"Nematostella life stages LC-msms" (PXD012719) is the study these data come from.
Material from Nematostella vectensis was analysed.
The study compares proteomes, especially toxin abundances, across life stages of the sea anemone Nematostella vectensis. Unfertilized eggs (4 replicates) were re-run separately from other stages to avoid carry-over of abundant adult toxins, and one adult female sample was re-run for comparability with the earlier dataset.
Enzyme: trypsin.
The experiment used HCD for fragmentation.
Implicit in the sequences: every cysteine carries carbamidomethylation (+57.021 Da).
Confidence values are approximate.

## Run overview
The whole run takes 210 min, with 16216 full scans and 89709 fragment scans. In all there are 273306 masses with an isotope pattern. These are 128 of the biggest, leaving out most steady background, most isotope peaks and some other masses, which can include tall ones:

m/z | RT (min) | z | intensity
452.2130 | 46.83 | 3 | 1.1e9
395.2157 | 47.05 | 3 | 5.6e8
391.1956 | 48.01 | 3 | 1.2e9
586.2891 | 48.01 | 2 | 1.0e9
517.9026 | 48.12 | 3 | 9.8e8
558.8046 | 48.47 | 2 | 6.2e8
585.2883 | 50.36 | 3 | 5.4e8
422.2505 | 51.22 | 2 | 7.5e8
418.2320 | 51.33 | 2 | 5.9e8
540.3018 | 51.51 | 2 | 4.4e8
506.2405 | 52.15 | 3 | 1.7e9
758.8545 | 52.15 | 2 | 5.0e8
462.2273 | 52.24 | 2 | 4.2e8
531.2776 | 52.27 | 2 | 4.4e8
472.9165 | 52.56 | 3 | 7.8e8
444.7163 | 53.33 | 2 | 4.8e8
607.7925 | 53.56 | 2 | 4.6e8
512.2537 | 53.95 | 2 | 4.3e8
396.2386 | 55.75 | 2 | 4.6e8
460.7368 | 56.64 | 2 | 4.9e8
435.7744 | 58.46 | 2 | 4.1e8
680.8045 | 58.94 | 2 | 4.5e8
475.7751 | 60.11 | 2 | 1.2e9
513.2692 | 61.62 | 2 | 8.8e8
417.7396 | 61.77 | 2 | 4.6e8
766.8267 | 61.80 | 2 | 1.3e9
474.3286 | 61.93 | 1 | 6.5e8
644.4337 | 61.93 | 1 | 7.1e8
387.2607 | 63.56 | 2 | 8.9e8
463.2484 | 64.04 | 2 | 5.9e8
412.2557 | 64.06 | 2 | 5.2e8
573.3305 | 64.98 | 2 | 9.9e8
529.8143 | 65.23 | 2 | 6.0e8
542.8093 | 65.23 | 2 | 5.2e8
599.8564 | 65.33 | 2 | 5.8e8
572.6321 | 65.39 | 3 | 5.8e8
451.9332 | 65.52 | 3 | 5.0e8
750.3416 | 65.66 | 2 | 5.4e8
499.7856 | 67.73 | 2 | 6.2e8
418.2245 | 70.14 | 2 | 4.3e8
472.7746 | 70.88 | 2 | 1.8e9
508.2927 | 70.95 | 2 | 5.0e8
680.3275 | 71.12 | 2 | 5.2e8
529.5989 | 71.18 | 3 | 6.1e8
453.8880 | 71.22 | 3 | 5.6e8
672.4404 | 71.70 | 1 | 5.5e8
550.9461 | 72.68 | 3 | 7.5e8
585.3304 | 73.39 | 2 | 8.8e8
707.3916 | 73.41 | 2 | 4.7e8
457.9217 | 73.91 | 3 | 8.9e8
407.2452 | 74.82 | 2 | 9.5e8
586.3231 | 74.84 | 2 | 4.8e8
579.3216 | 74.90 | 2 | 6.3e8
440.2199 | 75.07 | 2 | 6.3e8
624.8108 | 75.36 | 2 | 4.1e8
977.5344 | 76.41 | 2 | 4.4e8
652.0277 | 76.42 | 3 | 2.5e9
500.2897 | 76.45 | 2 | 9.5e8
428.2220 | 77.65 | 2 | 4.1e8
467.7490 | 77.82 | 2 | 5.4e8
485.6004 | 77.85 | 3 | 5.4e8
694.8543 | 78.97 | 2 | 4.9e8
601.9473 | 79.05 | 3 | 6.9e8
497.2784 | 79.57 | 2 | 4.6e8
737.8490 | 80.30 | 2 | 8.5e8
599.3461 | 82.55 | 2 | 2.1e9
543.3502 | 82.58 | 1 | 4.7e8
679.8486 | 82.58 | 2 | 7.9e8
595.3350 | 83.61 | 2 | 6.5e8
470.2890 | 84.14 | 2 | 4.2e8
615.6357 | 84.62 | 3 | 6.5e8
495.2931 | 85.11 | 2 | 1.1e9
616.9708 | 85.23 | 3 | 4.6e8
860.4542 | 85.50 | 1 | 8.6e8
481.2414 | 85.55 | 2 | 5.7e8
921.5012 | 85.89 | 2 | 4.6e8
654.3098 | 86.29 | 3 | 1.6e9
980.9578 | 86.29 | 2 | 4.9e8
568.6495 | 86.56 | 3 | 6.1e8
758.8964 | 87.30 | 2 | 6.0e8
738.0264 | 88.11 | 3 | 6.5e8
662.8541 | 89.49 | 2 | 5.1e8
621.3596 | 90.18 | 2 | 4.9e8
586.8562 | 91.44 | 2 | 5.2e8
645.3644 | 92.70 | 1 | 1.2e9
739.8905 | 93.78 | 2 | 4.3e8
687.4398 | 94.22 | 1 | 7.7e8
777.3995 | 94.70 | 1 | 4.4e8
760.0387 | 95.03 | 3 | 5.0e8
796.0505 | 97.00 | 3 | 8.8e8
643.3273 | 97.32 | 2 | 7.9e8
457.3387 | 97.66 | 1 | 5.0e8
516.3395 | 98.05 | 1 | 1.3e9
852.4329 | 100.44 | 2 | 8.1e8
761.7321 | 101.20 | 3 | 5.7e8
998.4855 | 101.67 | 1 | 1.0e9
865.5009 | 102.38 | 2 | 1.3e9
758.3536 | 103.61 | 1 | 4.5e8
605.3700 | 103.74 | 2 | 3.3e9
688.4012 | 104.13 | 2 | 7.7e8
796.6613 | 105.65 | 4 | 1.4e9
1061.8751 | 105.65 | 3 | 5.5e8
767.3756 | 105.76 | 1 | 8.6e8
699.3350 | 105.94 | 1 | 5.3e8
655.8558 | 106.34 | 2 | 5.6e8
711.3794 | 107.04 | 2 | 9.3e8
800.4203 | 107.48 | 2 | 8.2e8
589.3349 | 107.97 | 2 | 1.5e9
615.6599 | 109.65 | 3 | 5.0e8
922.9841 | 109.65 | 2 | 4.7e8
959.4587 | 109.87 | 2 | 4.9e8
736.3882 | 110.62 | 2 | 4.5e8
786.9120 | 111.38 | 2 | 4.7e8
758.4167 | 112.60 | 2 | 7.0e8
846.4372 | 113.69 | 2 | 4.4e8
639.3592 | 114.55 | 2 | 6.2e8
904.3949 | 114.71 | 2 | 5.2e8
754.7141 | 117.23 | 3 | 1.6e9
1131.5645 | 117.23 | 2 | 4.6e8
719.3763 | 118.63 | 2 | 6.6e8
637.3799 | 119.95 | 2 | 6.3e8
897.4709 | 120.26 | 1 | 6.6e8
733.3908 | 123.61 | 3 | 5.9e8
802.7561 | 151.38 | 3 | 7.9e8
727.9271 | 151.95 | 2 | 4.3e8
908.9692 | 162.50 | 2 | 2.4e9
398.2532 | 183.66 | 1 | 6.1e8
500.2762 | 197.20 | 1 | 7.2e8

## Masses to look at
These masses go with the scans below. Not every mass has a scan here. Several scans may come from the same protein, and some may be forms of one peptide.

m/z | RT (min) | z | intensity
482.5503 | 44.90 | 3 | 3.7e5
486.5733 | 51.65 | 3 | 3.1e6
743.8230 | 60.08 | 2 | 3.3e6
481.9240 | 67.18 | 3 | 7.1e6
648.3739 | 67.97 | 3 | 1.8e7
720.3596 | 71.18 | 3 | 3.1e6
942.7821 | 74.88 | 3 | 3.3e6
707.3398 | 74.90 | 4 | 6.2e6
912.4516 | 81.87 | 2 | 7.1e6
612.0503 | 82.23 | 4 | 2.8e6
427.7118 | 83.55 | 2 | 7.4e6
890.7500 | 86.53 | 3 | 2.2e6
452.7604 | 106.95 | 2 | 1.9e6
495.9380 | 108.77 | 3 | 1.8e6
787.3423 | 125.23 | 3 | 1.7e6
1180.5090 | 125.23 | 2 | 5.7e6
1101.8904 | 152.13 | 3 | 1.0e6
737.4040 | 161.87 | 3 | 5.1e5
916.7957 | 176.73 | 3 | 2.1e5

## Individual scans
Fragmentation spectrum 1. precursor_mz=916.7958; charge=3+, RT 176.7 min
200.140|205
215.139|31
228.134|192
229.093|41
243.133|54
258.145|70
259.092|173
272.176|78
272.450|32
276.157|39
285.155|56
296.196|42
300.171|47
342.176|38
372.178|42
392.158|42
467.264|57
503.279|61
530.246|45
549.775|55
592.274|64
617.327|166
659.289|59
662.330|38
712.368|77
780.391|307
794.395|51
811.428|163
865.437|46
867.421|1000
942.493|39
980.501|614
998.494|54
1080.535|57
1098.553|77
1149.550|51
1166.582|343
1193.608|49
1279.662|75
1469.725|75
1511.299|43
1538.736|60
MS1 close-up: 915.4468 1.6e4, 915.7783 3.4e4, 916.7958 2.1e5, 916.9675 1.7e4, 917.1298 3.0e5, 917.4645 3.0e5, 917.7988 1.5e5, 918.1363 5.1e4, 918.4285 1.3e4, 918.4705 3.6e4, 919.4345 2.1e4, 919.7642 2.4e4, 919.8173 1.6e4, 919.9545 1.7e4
Peak identities:
276.157,y2 +EK
503.279,y4 +NI
617.327,y5 +N
780.391,y6 +Y
867.421,y7 +S
980.501,y8 +I
1166.582,y9 +W
1279.662,y10 +L
228.134,b2 +NL
342.176,b3 +N
712.368,b7
811.428,b8 +V
1098.553,b11 +ADT
1469.725,b14 +LEE
258.145,y2-H2O
1149.550,y9-NH3
794.395,b8-NH3
865.437,b9-NH3
1080.535,b11-H2O
1193.608,b12-H2O
200.140,a2
215.139,TL internal
229.093,NN internal
243.133,LE internal
259.092,EE internal
272.176,LW-CO internal
285.155,LNG internal
300.171,LW internal
372.178,LEE internal
392.158,YNN internal
Leading candidate: NLNGLEAVADTLEELWISYNNIEK
Conf.: confident
Other candidates: none in contention
Protein: Dynein axonemal light chain 1 (NEMVEDRAFT_v1g199963, A7RP35)

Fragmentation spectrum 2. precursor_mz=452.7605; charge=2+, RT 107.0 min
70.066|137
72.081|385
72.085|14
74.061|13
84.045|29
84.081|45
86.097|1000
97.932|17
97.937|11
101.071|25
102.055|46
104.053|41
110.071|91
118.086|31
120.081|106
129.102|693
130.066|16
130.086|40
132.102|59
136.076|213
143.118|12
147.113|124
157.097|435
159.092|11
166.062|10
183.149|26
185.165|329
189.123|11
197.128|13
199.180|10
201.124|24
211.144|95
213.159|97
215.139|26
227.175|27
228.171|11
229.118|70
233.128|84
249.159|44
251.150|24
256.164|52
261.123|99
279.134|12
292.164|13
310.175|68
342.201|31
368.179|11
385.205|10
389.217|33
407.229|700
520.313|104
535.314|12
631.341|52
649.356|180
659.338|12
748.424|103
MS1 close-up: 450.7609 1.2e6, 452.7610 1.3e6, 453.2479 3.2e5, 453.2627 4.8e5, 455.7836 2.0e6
Peak identities:
147.113,y1 +K
310.175,y2 +Y
407.229,y3 +P
520.313,y4 +I
649.356,y5 +E
748.424,y6 +V
157.097,b1 +[Carbamyl]-L
256.164,b2 +V
385.205,b3 +E
130.086,y1-NH3
292.164,y2-H2O
389.217,y3-H2O
631.341,y5-H2O
129.102,a1
228.171,a2
183.149,IP-CO internal
201.124,VE-CO internal
211.144,IP internal
229.118,VE internal
233.128,PY-CO internal
261.123,PY internal
342.201,VEI internal
70.066,imm P
72.081,imm V
84.045,imm E-H2O
84.081,imm K-NH3
86.097,imm L/I
102.055,imm E
136.076,imm Y
Leading candidate: [Carbamyl]-LVEIPYK
Conf.: probable
Other candidates: none in contention
Protein: TCTP domain-containing protein (NEMVEDRAFT_v1g132059, A7SUA9)

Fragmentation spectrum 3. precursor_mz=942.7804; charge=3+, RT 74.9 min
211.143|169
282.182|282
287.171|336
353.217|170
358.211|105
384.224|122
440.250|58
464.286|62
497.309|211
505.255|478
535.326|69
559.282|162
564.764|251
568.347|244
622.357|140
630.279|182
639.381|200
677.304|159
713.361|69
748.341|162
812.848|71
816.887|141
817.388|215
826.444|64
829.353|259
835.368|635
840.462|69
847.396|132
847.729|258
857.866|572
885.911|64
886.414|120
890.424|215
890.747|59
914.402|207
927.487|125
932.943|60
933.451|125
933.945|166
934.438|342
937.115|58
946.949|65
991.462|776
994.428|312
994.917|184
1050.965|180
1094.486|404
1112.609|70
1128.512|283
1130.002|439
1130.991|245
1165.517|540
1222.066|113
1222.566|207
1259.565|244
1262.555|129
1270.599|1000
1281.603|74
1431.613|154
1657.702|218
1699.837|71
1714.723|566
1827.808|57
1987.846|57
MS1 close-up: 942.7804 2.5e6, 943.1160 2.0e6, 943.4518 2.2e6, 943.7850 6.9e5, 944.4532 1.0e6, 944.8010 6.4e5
Peak identities:
505.255,y4
677.304,y6 +GD
748.341,y7 +A
835.368,y8 +S
934.438,y9 +V
991.462,y10 +G
1128.512,y11 +H
564.764,y11^2
1259.565,y12 +M
630.279,y12^2
1431.613,y14 +GD
1657.702,y16 +PE
829.353,y16^2
1714.723,y17 +G
857.866,y17^2
1827.808,y18 +I
914.402,y18^2
1987.846,y19 +C
994.428,y19^2
1050.965,y20^2 +L
1094.486,y21^2 +S
1130.002,y22^2 +A
1165.517,y23^2 +A
1222.066,y24^2 +I
1270.599,y25^2 +P
847.396,y25^3
287.171,b3 +TGK
384.224,b4 +P
497.309,b5 +I
568.347,b6 +A
639.381,b7 +A
1112.609,b11
946.949,b19^2
622.357,b7-NH3
937.115,p-NH3^3
211.143,PI internal
282.182,PIA internal
353.217,PIAA internal
440.250,PIAAS internal
847.729,y25^3 13C
1222.566,y24^2 13C
Leading candidate: TGKPIAASLCIGPEGDMHGVSAGDCAVR
Conf.: confident
Other candidates: none in contention
Protein: Hcy-binding domain-containing protein (NEMVEDRAFT_v1g236455, A7RLS1)

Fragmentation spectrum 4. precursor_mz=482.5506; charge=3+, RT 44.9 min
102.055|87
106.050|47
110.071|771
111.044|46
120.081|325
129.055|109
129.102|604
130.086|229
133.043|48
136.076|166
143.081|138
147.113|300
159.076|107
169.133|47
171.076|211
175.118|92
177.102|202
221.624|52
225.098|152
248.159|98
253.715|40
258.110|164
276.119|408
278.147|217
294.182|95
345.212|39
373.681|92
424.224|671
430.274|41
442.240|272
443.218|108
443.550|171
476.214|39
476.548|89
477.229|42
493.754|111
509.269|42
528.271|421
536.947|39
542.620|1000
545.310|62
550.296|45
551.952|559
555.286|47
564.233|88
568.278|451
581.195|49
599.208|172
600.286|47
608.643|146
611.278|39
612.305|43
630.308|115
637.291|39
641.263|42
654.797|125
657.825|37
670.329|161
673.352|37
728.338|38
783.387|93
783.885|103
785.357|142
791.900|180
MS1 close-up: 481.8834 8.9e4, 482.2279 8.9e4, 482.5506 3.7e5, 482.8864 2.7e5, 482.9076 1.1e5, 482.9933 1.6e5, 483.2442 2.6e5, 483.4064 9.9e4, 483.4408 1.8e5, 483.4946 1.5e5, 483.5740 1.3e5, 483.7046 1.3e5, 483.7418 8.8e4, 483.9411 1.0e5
Peak identities:
147.113,y1 +K
248.159,y2 +T
424.224,y7^2
611.278,y11^2
654.797,y12^2 +S
225.098,b2 +HS
599.208,b6
564.233,b10^2
129.102,y1-H2O
130.086,y1-NH3
581.195,b6-H2O
641.263,b12-H2O^2
476.548,p-H2O^3
258.110,GEA internal
102.055,imm E
110.071,imm H
Leading candidate: HSSDGDWRGEATK
Conf.: confident
Other candidates: none in contention
Protein: Dynein axonemal light chain 1 (NEMVEDRAFT_v1g199963, A7RP35)

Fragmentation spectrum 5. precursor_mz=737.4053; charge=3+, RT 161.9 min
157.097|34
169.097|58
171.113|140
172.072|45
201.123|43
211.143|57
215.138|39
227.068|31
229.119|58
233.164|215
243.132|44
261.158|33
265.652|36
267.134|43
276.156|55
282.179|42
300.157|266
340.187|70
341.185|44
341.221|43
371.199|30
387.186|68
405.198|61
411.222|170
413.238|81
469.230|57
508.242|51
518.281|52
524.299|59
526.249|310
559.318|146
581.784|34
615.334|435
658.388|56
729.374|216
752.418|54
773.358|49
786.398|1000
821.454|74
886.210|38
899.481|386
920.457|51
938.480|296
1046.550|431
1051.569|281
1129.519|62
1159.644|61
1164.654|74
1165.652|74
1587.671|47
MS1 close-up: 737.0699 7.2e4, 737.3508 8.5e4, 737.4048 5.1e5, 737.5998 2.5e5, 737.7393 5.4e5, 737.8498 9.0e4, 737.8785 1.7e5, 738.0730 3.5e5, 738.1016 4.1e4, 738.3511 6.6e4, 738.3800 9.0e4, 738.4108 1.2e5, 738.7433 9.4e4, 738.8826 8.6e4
Peak identities:
276.156,y2 +EK
405.198,y3 +E
518.281,y4 +L
615.334,y5 +P
729.374,y6 +N
786.398,y7 +G
899.481,y8 +I
1046.550,y9 +F
1159.644,y10 +L
171.113,b2 +LG
300.157,b3 +E
413.238,b4 +L
938.480,b9
1051.569,b10 +L
1164.654,b11 +L
387.186,y3-H2O
169.097,PA internal
172.072,GN internal
201.123,DL-CO internal
211.143,LP internal
215.138,EL-CO internal
229.119,DL internal
233.164,LF-CO internal
243.132,EL internal
261.158,LF internal
282.179,LPA internal
340.187,ELP internal
411.222,ELPA internal
469.230,PLEE internal
526.249,PALED internal
1165.652,b11 13C
Leading candidate: LGELPALEDLLFIGNPLEEK
Conf.: confident
Other candidates: none in contention
Protein: Dynein axonemal light chain 1 (NEMVEDRAFT_v1g199963, A7RP35)

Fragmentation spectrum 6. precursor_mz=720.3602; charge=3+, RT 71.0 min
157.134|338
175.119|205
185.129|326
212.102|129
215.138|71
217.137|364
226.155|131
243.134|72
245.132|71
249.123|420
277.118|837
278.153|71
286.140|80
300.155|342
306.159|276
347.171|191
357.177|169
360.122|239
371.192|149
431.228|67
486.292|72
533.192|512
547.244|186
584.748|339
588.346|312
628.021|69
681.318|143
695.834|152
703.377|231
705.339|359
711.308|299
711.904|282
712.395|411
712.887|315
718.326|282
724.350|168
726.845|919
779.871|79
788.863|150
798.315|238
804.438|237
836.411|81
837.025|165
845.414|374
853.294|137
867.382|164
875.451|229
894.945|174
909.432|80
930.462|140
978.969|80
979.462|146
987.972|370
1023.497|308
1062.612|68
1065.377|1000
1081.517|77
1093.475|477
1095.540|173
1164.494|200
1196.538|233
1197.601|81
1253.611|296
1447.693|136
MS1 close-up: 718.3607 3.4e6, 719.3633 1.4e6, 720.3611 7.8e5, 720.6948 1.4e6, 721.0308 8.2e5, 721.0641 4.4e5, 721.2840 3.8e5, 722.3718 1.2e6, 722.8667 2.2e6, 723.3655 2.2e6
Peak identities:
175.119,y1 +R
588.346,y5
703.377,y6 +D
875.451,y8 +AT
1095.540,y10 +GY
1253.611,y12 +GT
695.834,y13^2 +H
1447.693,y14 +G
724.350,y14^2
788.863,y15^2 +E
845.414,y16^2 +L
894.945,y17^2 +V
930.462,y18^2 +A
987.972,y19^2 +D
1023.497,y20^2 +A
185.129,b2 +IA
300.155,b3 +D
371.192,b4 +A
712.395,b7 +VLE
779.871,y15-H2O^2
836.411,y16-H2O^2
978.969,y19-H2O^2
979.462,y19-NH3^2
157.134,a2
286.140,DAV internal
357.177,ADAV internal
Leading candidate: IADAVLEGHGTGYATDTNVVR
Conf.: confident
Other candidates: none in contention
Protein: Alpha-2-macroglobulin receptor-associated protein (NEMVEDRAFT_v1g135205, A7SWE5)

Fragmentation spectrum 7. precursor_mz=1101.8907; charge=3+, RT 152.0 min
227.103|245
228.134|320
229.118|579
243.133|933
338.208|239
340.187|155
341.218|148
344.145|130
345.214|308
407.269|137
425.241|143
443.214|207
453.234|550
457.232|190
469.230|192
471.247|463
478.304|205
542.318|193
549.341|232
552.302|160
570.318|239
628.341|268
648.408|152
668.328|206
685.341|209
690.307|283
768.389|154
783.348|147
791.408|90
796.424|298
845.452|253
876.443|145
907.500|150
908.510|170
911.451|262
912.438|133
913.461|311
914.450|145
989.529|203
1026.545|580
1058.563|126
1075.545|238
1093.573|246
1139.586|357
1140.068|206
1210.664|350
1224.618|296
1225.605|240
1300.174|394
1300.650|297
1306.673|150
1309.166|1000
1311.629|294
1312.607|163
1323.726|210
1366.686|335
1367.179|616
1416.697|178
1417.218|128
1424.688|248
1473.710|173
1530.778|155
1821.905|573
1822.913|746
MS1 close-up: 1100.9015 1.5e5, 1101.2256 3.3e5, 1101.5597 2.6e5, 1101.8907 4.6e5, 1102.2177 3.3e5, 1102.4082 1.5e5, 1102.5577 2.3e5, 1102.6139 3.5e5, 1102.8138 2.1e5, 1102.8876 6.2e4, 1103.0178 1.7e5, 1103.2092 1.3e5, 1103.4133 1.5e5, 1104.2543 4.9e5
Peak identities:
407.269,y3 +FIK
478.304,y4 +A
549.341,y5 +A
648.408,y6 +V
907.500,y8 +CV
1093.573,y9 +W
1821.905,y16
1139.586,y20^2
1309.166,y23^2 +PEI
1366.686,y24^2 +D
1473.710,y26^2 +DV
243.133,b2 +EL
471.247,b4 +LD
570.318,b5 +V
685.341,b6 +D
911.451,b8 +PE
1224.618,b11 +IEA
1306.673,y11-NH3
1300.174,y23-H2O^2
1300.650,y23-NH3^2
338.208,b3-H2O
453.234,b4-H2O
552.302,b5-H2O
542.318,a5
227.103,PE internal
229.118,LD internal
340.187,PEI internal
341.218,VVAA internal
443.214,LDVD internal
469.230,PEIE internal
668.328,PEIEAQ internal
908.510,y8 13C
1367.179,y24^2 13C
1822.913,y16 13C
Leading candidate: ELLDVDPEIEAQKPGTNEVMWCVVAAFIK isolated at M+2
Conf.: probable
Other candidates: none in contention
Protein: Golgi phosphoprotein 3 (NEMVEDRAFT_v1g181456, A7RSE7)

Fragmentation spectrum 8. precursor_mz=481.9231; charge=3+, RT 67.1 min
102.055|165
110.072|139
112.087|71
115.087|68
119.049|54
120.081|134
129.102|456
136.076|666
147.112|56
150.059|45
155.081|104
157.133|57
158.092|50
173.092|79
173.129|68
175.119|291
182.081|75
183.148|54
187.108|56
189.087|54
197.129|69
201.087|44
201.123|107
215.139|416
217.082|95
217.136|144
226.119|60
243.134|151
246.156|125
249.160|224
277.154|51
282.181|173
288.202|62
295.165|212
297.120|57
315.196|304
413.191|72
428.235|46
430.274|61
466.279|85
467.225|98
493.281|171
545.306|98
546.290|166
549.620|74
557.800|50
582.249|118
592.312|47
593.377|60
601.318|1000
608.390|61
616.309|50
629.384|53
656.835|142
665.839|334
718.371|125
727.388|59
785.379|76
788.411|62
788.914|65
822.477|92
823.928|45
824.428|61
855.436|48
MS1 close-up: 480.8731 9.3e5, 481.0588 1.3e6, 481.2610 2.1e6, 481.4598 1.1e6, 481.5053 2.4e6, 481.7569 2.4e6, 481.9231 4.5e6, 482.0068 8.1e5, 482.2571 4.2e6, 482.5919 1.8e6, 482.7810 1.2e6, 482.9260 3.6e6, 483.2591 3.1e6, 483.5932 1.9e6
Peak identities: no ion series assigned
Leading candidate: no confident match

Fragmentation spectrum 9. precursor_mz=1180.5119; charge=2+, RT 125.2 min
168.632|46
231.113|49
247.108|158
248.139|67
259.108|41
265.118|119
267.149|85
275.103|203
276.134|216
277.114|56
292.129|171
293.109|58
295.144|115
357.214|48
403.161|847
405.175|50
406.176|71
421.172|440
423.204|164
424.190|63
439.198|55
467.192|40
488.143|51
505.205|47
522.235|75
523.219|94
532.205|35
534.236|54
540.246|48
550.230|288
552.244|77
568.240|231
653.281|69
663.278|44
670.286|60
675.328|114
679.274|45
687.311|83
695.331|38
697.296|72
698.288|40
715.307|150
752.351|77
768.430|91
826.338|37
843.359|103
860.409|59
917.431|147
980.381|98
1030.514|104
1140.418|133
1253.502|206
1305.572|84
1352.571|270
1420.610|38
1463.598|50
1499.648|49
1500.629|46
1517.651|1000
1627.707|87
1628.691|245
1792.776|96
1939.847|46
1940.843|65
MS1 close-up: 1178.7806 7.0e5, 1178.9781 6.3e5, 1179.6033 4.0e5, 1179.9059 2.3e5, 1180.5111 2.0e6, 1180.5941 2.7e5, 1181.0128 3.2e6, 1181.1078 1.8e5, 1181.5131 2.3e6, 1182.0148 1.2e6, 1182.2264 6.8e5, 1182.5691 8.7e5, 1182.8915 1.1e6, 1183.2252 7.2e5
Peak identities:
675.328,y5
860.409,y8 +GGA
917.431,y9 +G
1030.514,y10 +L
1305.572,y12 +CD
1420.610,y13 +D
1517.651,y14 +P
1792.776,y16 +FQ
1939.847,y17 +F
293.109,b2 +EY
421.172,b3 +Q
568.240,b4 +F
715.307,b5 +F
843.359,b6 +Q
1499.648,y14-H2O
1627.707,y15-H2O
1628.691,y15-NH3
275.103,b2-H2O
403.161,b3-H2O
550.230,b4-H2O
697.296,b5-H2O
698.288,b5-NH3
826.338,b6-NH3
265.118,a2
540.246,a4
687.311,a5
248.139,QF-CO internal
267.149,FF-CO internal
276.134,QF internal
292.129,YQ internal
295.144,FF internal
423.204,QFF internal
439.198,YQF internal
488.143,PDCD internal
1940.843,y17 13C
Leading candidate: EYQFFQPDCDLGGGAHCIVF
Conf.: confident
Other candidates: none in contention
Protein: TCTP domain-containing protein (NEMVEDRAFT_v1g132059, A7SUA9)

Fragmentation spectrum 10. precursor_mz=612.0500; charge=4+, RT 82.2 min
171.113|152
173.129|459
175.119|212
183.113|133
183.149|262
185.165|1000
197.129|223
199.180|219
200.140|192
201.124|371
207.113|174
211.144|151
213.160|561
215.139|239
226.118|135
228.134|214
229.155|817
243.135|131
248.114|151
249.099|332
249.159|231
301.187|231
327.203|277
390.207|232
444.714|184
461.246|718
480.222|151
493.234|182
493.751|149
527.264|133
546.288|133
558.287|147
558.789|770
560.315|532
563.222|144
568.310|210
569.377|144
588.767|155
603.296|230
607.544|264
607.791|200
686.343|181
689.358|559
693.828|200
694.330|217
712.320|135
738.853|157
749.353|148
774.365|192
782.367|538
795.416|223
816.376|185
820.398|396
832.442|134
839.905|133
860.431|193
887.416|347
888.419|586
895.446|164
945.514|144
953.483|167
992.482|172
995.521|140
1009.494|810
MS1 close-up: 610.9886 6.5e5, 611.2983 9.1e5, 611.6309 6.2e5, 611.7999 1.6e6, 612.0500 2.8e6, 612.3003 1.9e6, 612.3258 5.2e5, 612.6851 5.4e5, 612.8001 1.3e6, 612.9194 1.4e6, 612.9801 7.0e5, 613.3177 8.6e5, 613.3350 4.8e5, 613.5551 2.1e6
Peak identities:
175.119,y1 +R
390.207,y3 +QS
461.246,y4 +A
560.315,y5 +V
689.358,y6 +E
820.398,y7 +M
248.114,b2-H2O
249.099,b2-NH3
563.222,b5-H2O
607.544,p-NH3^4
607.791,p-NH3^4 13C
Leading candidate: QHAEDTSDKELKEIMEVAQSR isolated at M+1
Conf.: probable
Other candidates: none in contention
Protein: Hcy-binding domain-containing protein (NEMVEDRAFT_v1g236455, A7RLS1)

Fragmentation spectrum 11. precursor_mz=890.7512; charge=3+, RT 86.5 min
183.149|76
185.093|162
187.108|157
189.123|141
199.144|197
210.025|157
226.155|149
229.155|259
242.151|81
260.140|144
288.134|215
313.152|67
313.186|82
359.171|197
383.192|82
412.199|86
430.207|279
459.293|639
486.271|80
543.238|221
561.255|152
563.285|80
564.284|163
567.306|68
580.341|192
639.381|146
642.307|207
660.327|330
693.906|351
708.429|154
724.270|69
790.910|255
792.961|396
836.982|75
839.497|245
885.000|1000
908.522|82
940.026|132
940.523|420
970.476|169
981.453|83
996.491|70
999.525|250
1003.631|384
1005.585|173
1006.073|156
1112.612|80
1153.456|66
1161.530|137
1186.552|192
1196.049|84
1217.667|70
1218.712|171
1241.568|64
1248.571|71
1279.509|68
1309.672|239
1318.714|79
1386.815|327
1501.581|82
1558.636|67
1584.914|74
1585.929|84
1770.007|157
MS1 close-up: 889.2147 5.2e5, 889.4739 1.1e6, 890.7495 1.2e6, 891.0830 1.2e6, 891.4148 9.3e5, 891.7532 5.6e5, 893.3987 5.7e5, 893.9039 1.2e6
Compared with scan 3, this peptide measures about 156.09 Da lighter. The peaks in common include that scan's b7 and b11. Shifted by that mass: that scan's y17 to 1558.636 (y16 here).
Peak identities:
189.123,y2 +AV
1501.581,y15
1558.636,y16 +G
639.381,b7
839.497,b9 +SL
999.525,b10 +C
1112.612,b11 +I
996.491,b20^2
1161.530,b24^2
1241.568,b25^2 +C
543.238,y11-H2O^2
Leading candidate: TGKPIAASLCIGPEGDMHGVSAGDCAV
Conf.: probable
Other candidates: none in contention
Protein: Hcy-binding domain-containing protein (NEMVEDRAFT_v1g236455, A7RLS1)

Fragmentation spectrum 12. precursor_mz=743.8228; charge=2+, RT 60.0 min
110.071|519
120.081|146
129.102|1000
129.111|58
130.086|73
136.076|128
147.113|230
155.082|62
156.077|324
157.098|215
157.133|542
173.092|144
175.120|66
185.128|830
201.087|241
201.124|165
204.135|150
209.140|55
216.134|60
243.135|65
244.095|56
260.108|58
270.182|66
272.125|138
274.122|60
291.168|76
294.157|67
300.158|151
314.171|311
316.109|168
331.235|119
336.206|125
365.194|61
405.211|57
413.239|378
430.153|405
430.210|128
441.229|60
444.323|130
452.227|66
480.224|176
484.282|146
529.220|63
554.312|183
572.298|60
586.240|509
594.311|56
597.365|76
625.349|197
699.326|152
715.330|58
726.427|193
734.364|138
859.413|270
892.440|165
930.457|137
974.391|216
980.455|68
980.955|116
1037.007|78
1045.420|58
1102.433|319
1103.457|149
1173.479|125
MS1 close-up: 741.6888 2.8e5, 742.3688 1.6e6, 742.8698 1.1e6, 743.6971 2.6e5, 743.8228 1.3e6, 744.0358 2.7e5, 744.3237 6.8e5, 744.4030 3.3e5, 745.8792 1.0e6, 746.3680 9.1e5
Peak identities:
156.077,y1 +H
316.109,y2 +C
430.153,y3 +N
529.220,y4 +V
586.240,y5 +G
699.326,y6 +I
974.391,y8 +DC
1045.420,y9 +A
1102.433,y10 +G
1173.479,y11 +A
185.128,b2 +LA
314.171,b3 +E
157.133,a2
244.095,GAD internal
270.182,IGV internal
272.125,AEA internal
430.210,CIGV internal
110.071,imm H
Leading candidate: LAEAGADCIGVNCH
Conf.: confident
Other candidates: none in contention
Protein: Hcy-binding domain-containing protein (NEMVEDRAFT_v1g236455, A7RLS1)

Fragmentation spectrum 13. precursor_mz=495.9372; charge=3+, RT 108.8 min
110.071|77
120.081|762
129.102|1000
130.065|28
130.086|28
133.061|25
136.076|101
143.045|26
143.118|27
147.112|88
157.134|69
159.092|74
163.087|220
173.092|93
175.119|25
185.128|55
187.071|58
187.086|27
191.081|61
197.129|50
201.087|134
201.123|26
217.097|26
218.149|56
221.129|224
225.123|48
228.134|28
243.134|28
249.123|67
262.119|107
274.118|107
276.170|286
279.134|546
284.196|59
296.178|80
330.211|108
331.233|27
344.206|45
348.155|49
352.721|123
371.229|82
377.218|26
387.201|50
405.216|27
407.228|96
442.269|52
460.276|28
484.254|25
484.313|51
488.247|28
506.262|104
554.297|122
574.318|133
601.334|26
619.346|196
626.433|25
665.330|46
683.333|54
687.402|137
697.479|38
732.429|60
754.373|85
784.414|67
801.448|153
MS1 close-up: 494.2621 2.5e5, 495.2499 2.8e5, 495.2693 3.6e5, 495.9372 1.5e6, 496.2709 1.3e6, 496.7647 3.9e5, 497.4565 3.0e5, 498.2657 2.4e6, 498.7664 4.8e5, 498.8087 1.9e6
Peak identities:
279.134,y2 +PY
407.228,y3 +K
554.297,y4 +F
683.333,y5 +E
754.373,y6 +A
249.123,b2 +TF
377.218,b3 +K
506.262,b4 +E
619.346,b5 +L
732.429,b6 +L
665.330,y5-H2O
488.247,b4-H2O
601.334,b5-H2O
221.129,a2
348.155,AEF internal
371.229,KEL internal
387.201,FKE-H2O internal
405.216,FKE internal
484.313,KELL internal
120.081,imm F
136.076,imm Y
Leading candidate: TFKELLAEFKPY
Conf.: confident
Other candidates: none in contention
Protein: TCTP domain-containing protein (NEMVEDRAFT_v1g132059, A7SUA9)

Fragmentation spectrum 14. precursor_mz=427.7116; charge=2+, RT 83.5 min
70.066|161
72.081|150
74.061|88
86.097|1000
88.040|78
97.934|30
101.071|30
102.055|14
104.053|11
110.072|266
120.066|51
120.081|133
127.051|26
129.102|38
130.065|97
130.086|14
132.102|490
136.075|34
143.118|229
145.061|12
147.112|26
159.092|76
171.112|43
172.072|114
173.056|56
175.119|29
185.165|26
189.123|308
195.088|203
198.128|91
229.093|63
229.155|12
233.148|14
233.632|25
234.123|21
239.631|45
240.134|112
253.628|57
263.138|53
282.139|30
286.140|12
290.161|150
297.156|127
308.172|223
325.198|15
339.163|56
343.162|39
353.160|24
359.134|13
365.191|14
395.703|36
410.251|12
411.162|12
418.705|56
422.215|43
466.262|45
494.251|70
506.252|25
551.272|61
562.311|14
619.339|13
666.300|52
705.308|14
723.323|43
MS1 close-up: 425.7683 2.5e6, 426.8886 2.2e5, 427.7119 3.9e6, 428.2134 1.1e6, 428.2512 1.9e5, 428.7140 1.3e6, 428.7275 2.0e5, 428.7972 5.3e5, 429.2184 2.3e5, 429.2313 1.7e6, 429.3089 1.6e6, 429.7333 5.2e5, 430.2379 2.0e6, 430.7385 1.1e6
Peak identities:
132.102,y1 +L
189.123,y2 +G
195.088,b2 +HG
308.172,b3 +L
494.251,b4 +W
551.272,b5 +G
666.300,b6 +D
723.323,b7 +G
171.112,y2-H2O
286.140,y3-H2O
343.162,y4-H2O
290.161,b3-H2O
705.308,b7-H2O
353.160,b7-H2O^2
418.705,p-H2O^2
145.061,GD-CO internal
173.056,GD internal
359.134,WGD internal
86.097,imm L/I
88.040,imm D
110.072,imm H
159.092,imm W
Leading candidate: HGLWGDGL
Conf.: confident
Other candidates: none in contention
Protein: Hcy-binding domain-containing protein (NEMVEDRAFT_v1g236455, A7RLS1)

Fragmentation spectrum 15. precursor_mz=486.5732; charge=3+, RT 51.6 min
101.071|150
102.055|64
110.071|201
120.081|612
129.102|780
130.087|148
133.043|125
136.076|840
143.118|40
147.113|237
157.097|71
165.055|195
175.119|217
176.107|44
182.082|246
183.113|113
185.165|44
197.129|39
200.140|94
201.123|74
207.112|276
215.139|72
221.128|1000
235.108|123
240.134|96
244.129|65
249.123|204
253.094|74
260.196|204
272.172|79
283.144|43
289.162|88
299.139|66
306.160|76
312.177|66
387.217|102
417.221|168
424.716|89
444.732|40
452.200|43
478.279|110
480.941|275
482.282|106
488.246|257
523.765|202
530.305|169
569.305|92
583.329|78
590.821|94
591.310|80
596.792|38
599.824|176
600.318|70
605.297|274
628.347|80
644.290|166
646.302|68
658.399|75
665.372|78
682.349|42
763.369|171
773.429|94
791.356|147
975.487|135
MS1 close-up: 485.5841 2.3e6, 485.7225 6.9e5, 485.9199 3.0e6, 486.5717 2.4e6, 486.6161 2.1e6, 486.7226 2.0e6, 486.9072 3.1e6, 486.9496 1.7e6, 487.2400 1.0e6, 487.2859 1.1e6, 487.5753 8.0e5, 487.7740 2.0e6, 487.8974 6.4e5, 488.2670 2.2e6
Peak identities:
175.119,y1 +R
289.162,y2 +N
417.221,y3 +Q
530.305,y4 +L
658.399,y5 +K
773.429,y6 +D
387.217,y6^2
444.732,y7^2 +D
975.487,y8 +S
488.246,y8^2
523.765,y9^2 +A
605.297,y10^2 +Y
249.123,b2 +TF
221.128,a2
207.112,YA-CO internal
235.108,YA internal
244.129,DK internal
101.071,imm Q
120.081,imm F
136.076,imm Y
Leading candidate: TFYASDDKLQNR
Conf.: confident
Other candidates: none in contention
Protein: Hcy-binding domain-containing protein (NEMVEDRAFT_v1g236455, A7RLS1)

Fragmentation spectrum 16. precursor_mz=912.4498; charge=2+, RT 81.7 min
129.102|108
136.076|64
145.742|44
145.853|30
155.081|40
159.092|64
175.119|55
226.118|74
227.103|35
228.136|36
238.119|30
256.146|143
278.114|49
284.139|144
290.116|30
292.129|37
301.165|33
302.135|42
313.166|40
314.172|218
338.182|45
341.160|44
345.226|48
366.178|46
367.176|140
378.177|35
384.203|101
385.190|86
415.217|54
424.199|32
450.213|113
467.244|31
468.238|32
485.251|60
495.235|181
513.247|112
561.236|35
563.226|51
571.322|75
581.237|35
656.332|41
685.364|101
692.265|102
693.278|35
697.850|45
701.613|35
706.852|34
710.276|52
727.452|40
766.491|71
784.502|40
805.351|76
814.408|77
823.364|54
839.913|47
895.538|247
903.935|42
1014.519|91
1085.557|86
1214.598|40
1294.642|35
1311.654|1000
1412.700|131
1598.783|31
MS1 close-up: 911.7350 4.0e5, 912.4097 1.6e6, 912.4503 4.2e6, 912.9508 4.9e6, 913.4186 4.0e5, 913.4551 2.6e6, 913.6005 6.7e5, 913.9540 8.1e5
Peak identities:
175.119,y1 +R
345.226,y3 +AV
571.322,y5 +PE
685.364,y6 +N
814.408,y7 +E
1014.519,y9 +TV
1085.557,y10 +A
1214.598,y11 +E
1311.654,y12 +P
656.332,y12^2
1412.700,y13 +T
706.852,y13^2
1598.783,y14 +W
226.118,b3 +AGP
513.247,b5 +WT
1294.642,y12-NH3
697.850,y13-H2O^2
839.913,y15-NH3^2
495.235,b5-H2O
485.251,a5
903.935,p-NH3^2
155.081,GP internal
227.103,PE internal
256.146,PW-CO internal
284.139,PW internal
302.135,EAT internal
341.160,GPW internal
367.176,PWT-H2O internal
385.190,PWT internal
159.092,imm W
Leading candidate: AGPWTPEATVENPEAVR
Conf.: confident
Other candidates: none in contention
Protein: Hcy-binding domain-containing protein (NEMVEDRAFT_v1g236455, A7RLS1)

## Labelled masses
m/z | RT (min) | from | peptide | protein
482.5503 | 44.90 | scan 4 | HSSDGDWRGEATK | Dynein axonemal light chain 1 (A7RP35)
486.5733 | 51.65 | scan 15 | TFYASDDKLQNR | Hcy-binding domain-containing protein (A7RLS1)
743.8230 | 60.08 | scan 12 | LAEAGADCIGVNCH | Hcy-binding domain-containing protein (A7RLS1)
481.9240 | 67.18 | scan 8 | no label | -
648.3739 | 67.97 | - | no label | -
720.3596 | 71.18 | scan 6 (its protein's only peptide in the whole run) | IADAVLEGHGTGYATDTNVVR | Alpha-2-macroglobulin receptor-associated protein (A7SWE5) (rests on one peptide)
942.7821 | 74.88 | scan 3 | TGKPIAASLCIGPEGDMHGVSAGDCAVR | Hcy-binding domain-containing protein (A7RLS1)
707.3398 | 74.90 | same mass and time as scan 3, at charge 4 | TGKPIAASLCIGPEGDMHGVSAGDCAVR | Hcy-binding domain-containing protein (A7RLS1)
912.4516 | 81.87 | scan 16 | AGPWTPEATVENPEAVR | Hcy-binding domain-containing protein (A7RLS1)
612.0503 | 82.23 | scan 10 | QHAEDTSDKELKEIMEVAQSR isolated at M+1 | Hcy-binding domain-containing protein (A7RLS1)
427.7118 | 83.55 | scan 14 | HGLWGDGL | Hcy-binding domain-containing protein (A7RLS1)
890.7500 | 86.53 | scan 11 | TGKPIAASLCIGPEGDMHGVSAGDCAV | Hcy-binding domain-containing protein (A7RLS1)
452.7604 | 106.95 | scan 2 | [Carbamyl]-LVEIPYK | TCTP domain-containing protein (A7SUA9)
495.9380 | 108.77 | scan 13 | TFKELLAEFKPY | TCTP domain-containing protein (A7SUA9)
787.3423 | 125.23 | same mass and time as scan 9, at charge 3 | EYQFFQPDCDLGGGAHCIVF | TCTP domain-containing protein (A7SUA9)
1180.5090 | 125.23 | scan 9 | EYQFFQPDCDLGGGAHCIVF | TCTP domain-containing protein (A7SUA9)
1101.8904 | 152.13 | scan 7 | ELLDVDPEIEAQKPGTNEVMWCVVAAFIK isolated at M+2 | Golgi phosphoprotein 3 (A7RSE7)
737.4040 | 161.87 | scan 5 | LGELPALEDLLFIGNPLEEK | Dynein axonemal light chain 1 (A7RP35)
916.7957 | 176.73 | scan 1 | NLNGLEAVADTLEELWISYNNIEK | Dynein axonemal light chain 1 (A7RP35)

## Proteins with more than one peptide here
- Scans 1, 4 and 5: 3 peptides of Dynein axonemal light chain 1 (NEMVEDRAFT_v1g199963, A7RP35). These scans cover residues 84-107 and 136-168 of its 193 residues.
- Scans 2, 9 and 13: 3 peptides of TCTP domain-containing protein (NEMVEDRAFT_v1g132059, A7SUA9). These scans cover residues 38-56 and 94-113 of its 153 residues.
- Scans 3, 10, 11, 12, 14, 15 and 16: 7 peptides of Hcy-binding domain-containing protein (NEMVEDRAFT_v1g236455, A7RLS1). These scans cover residues 35-51, 69-80, 171-212, 322-329 and 378-398 of its 398 residues.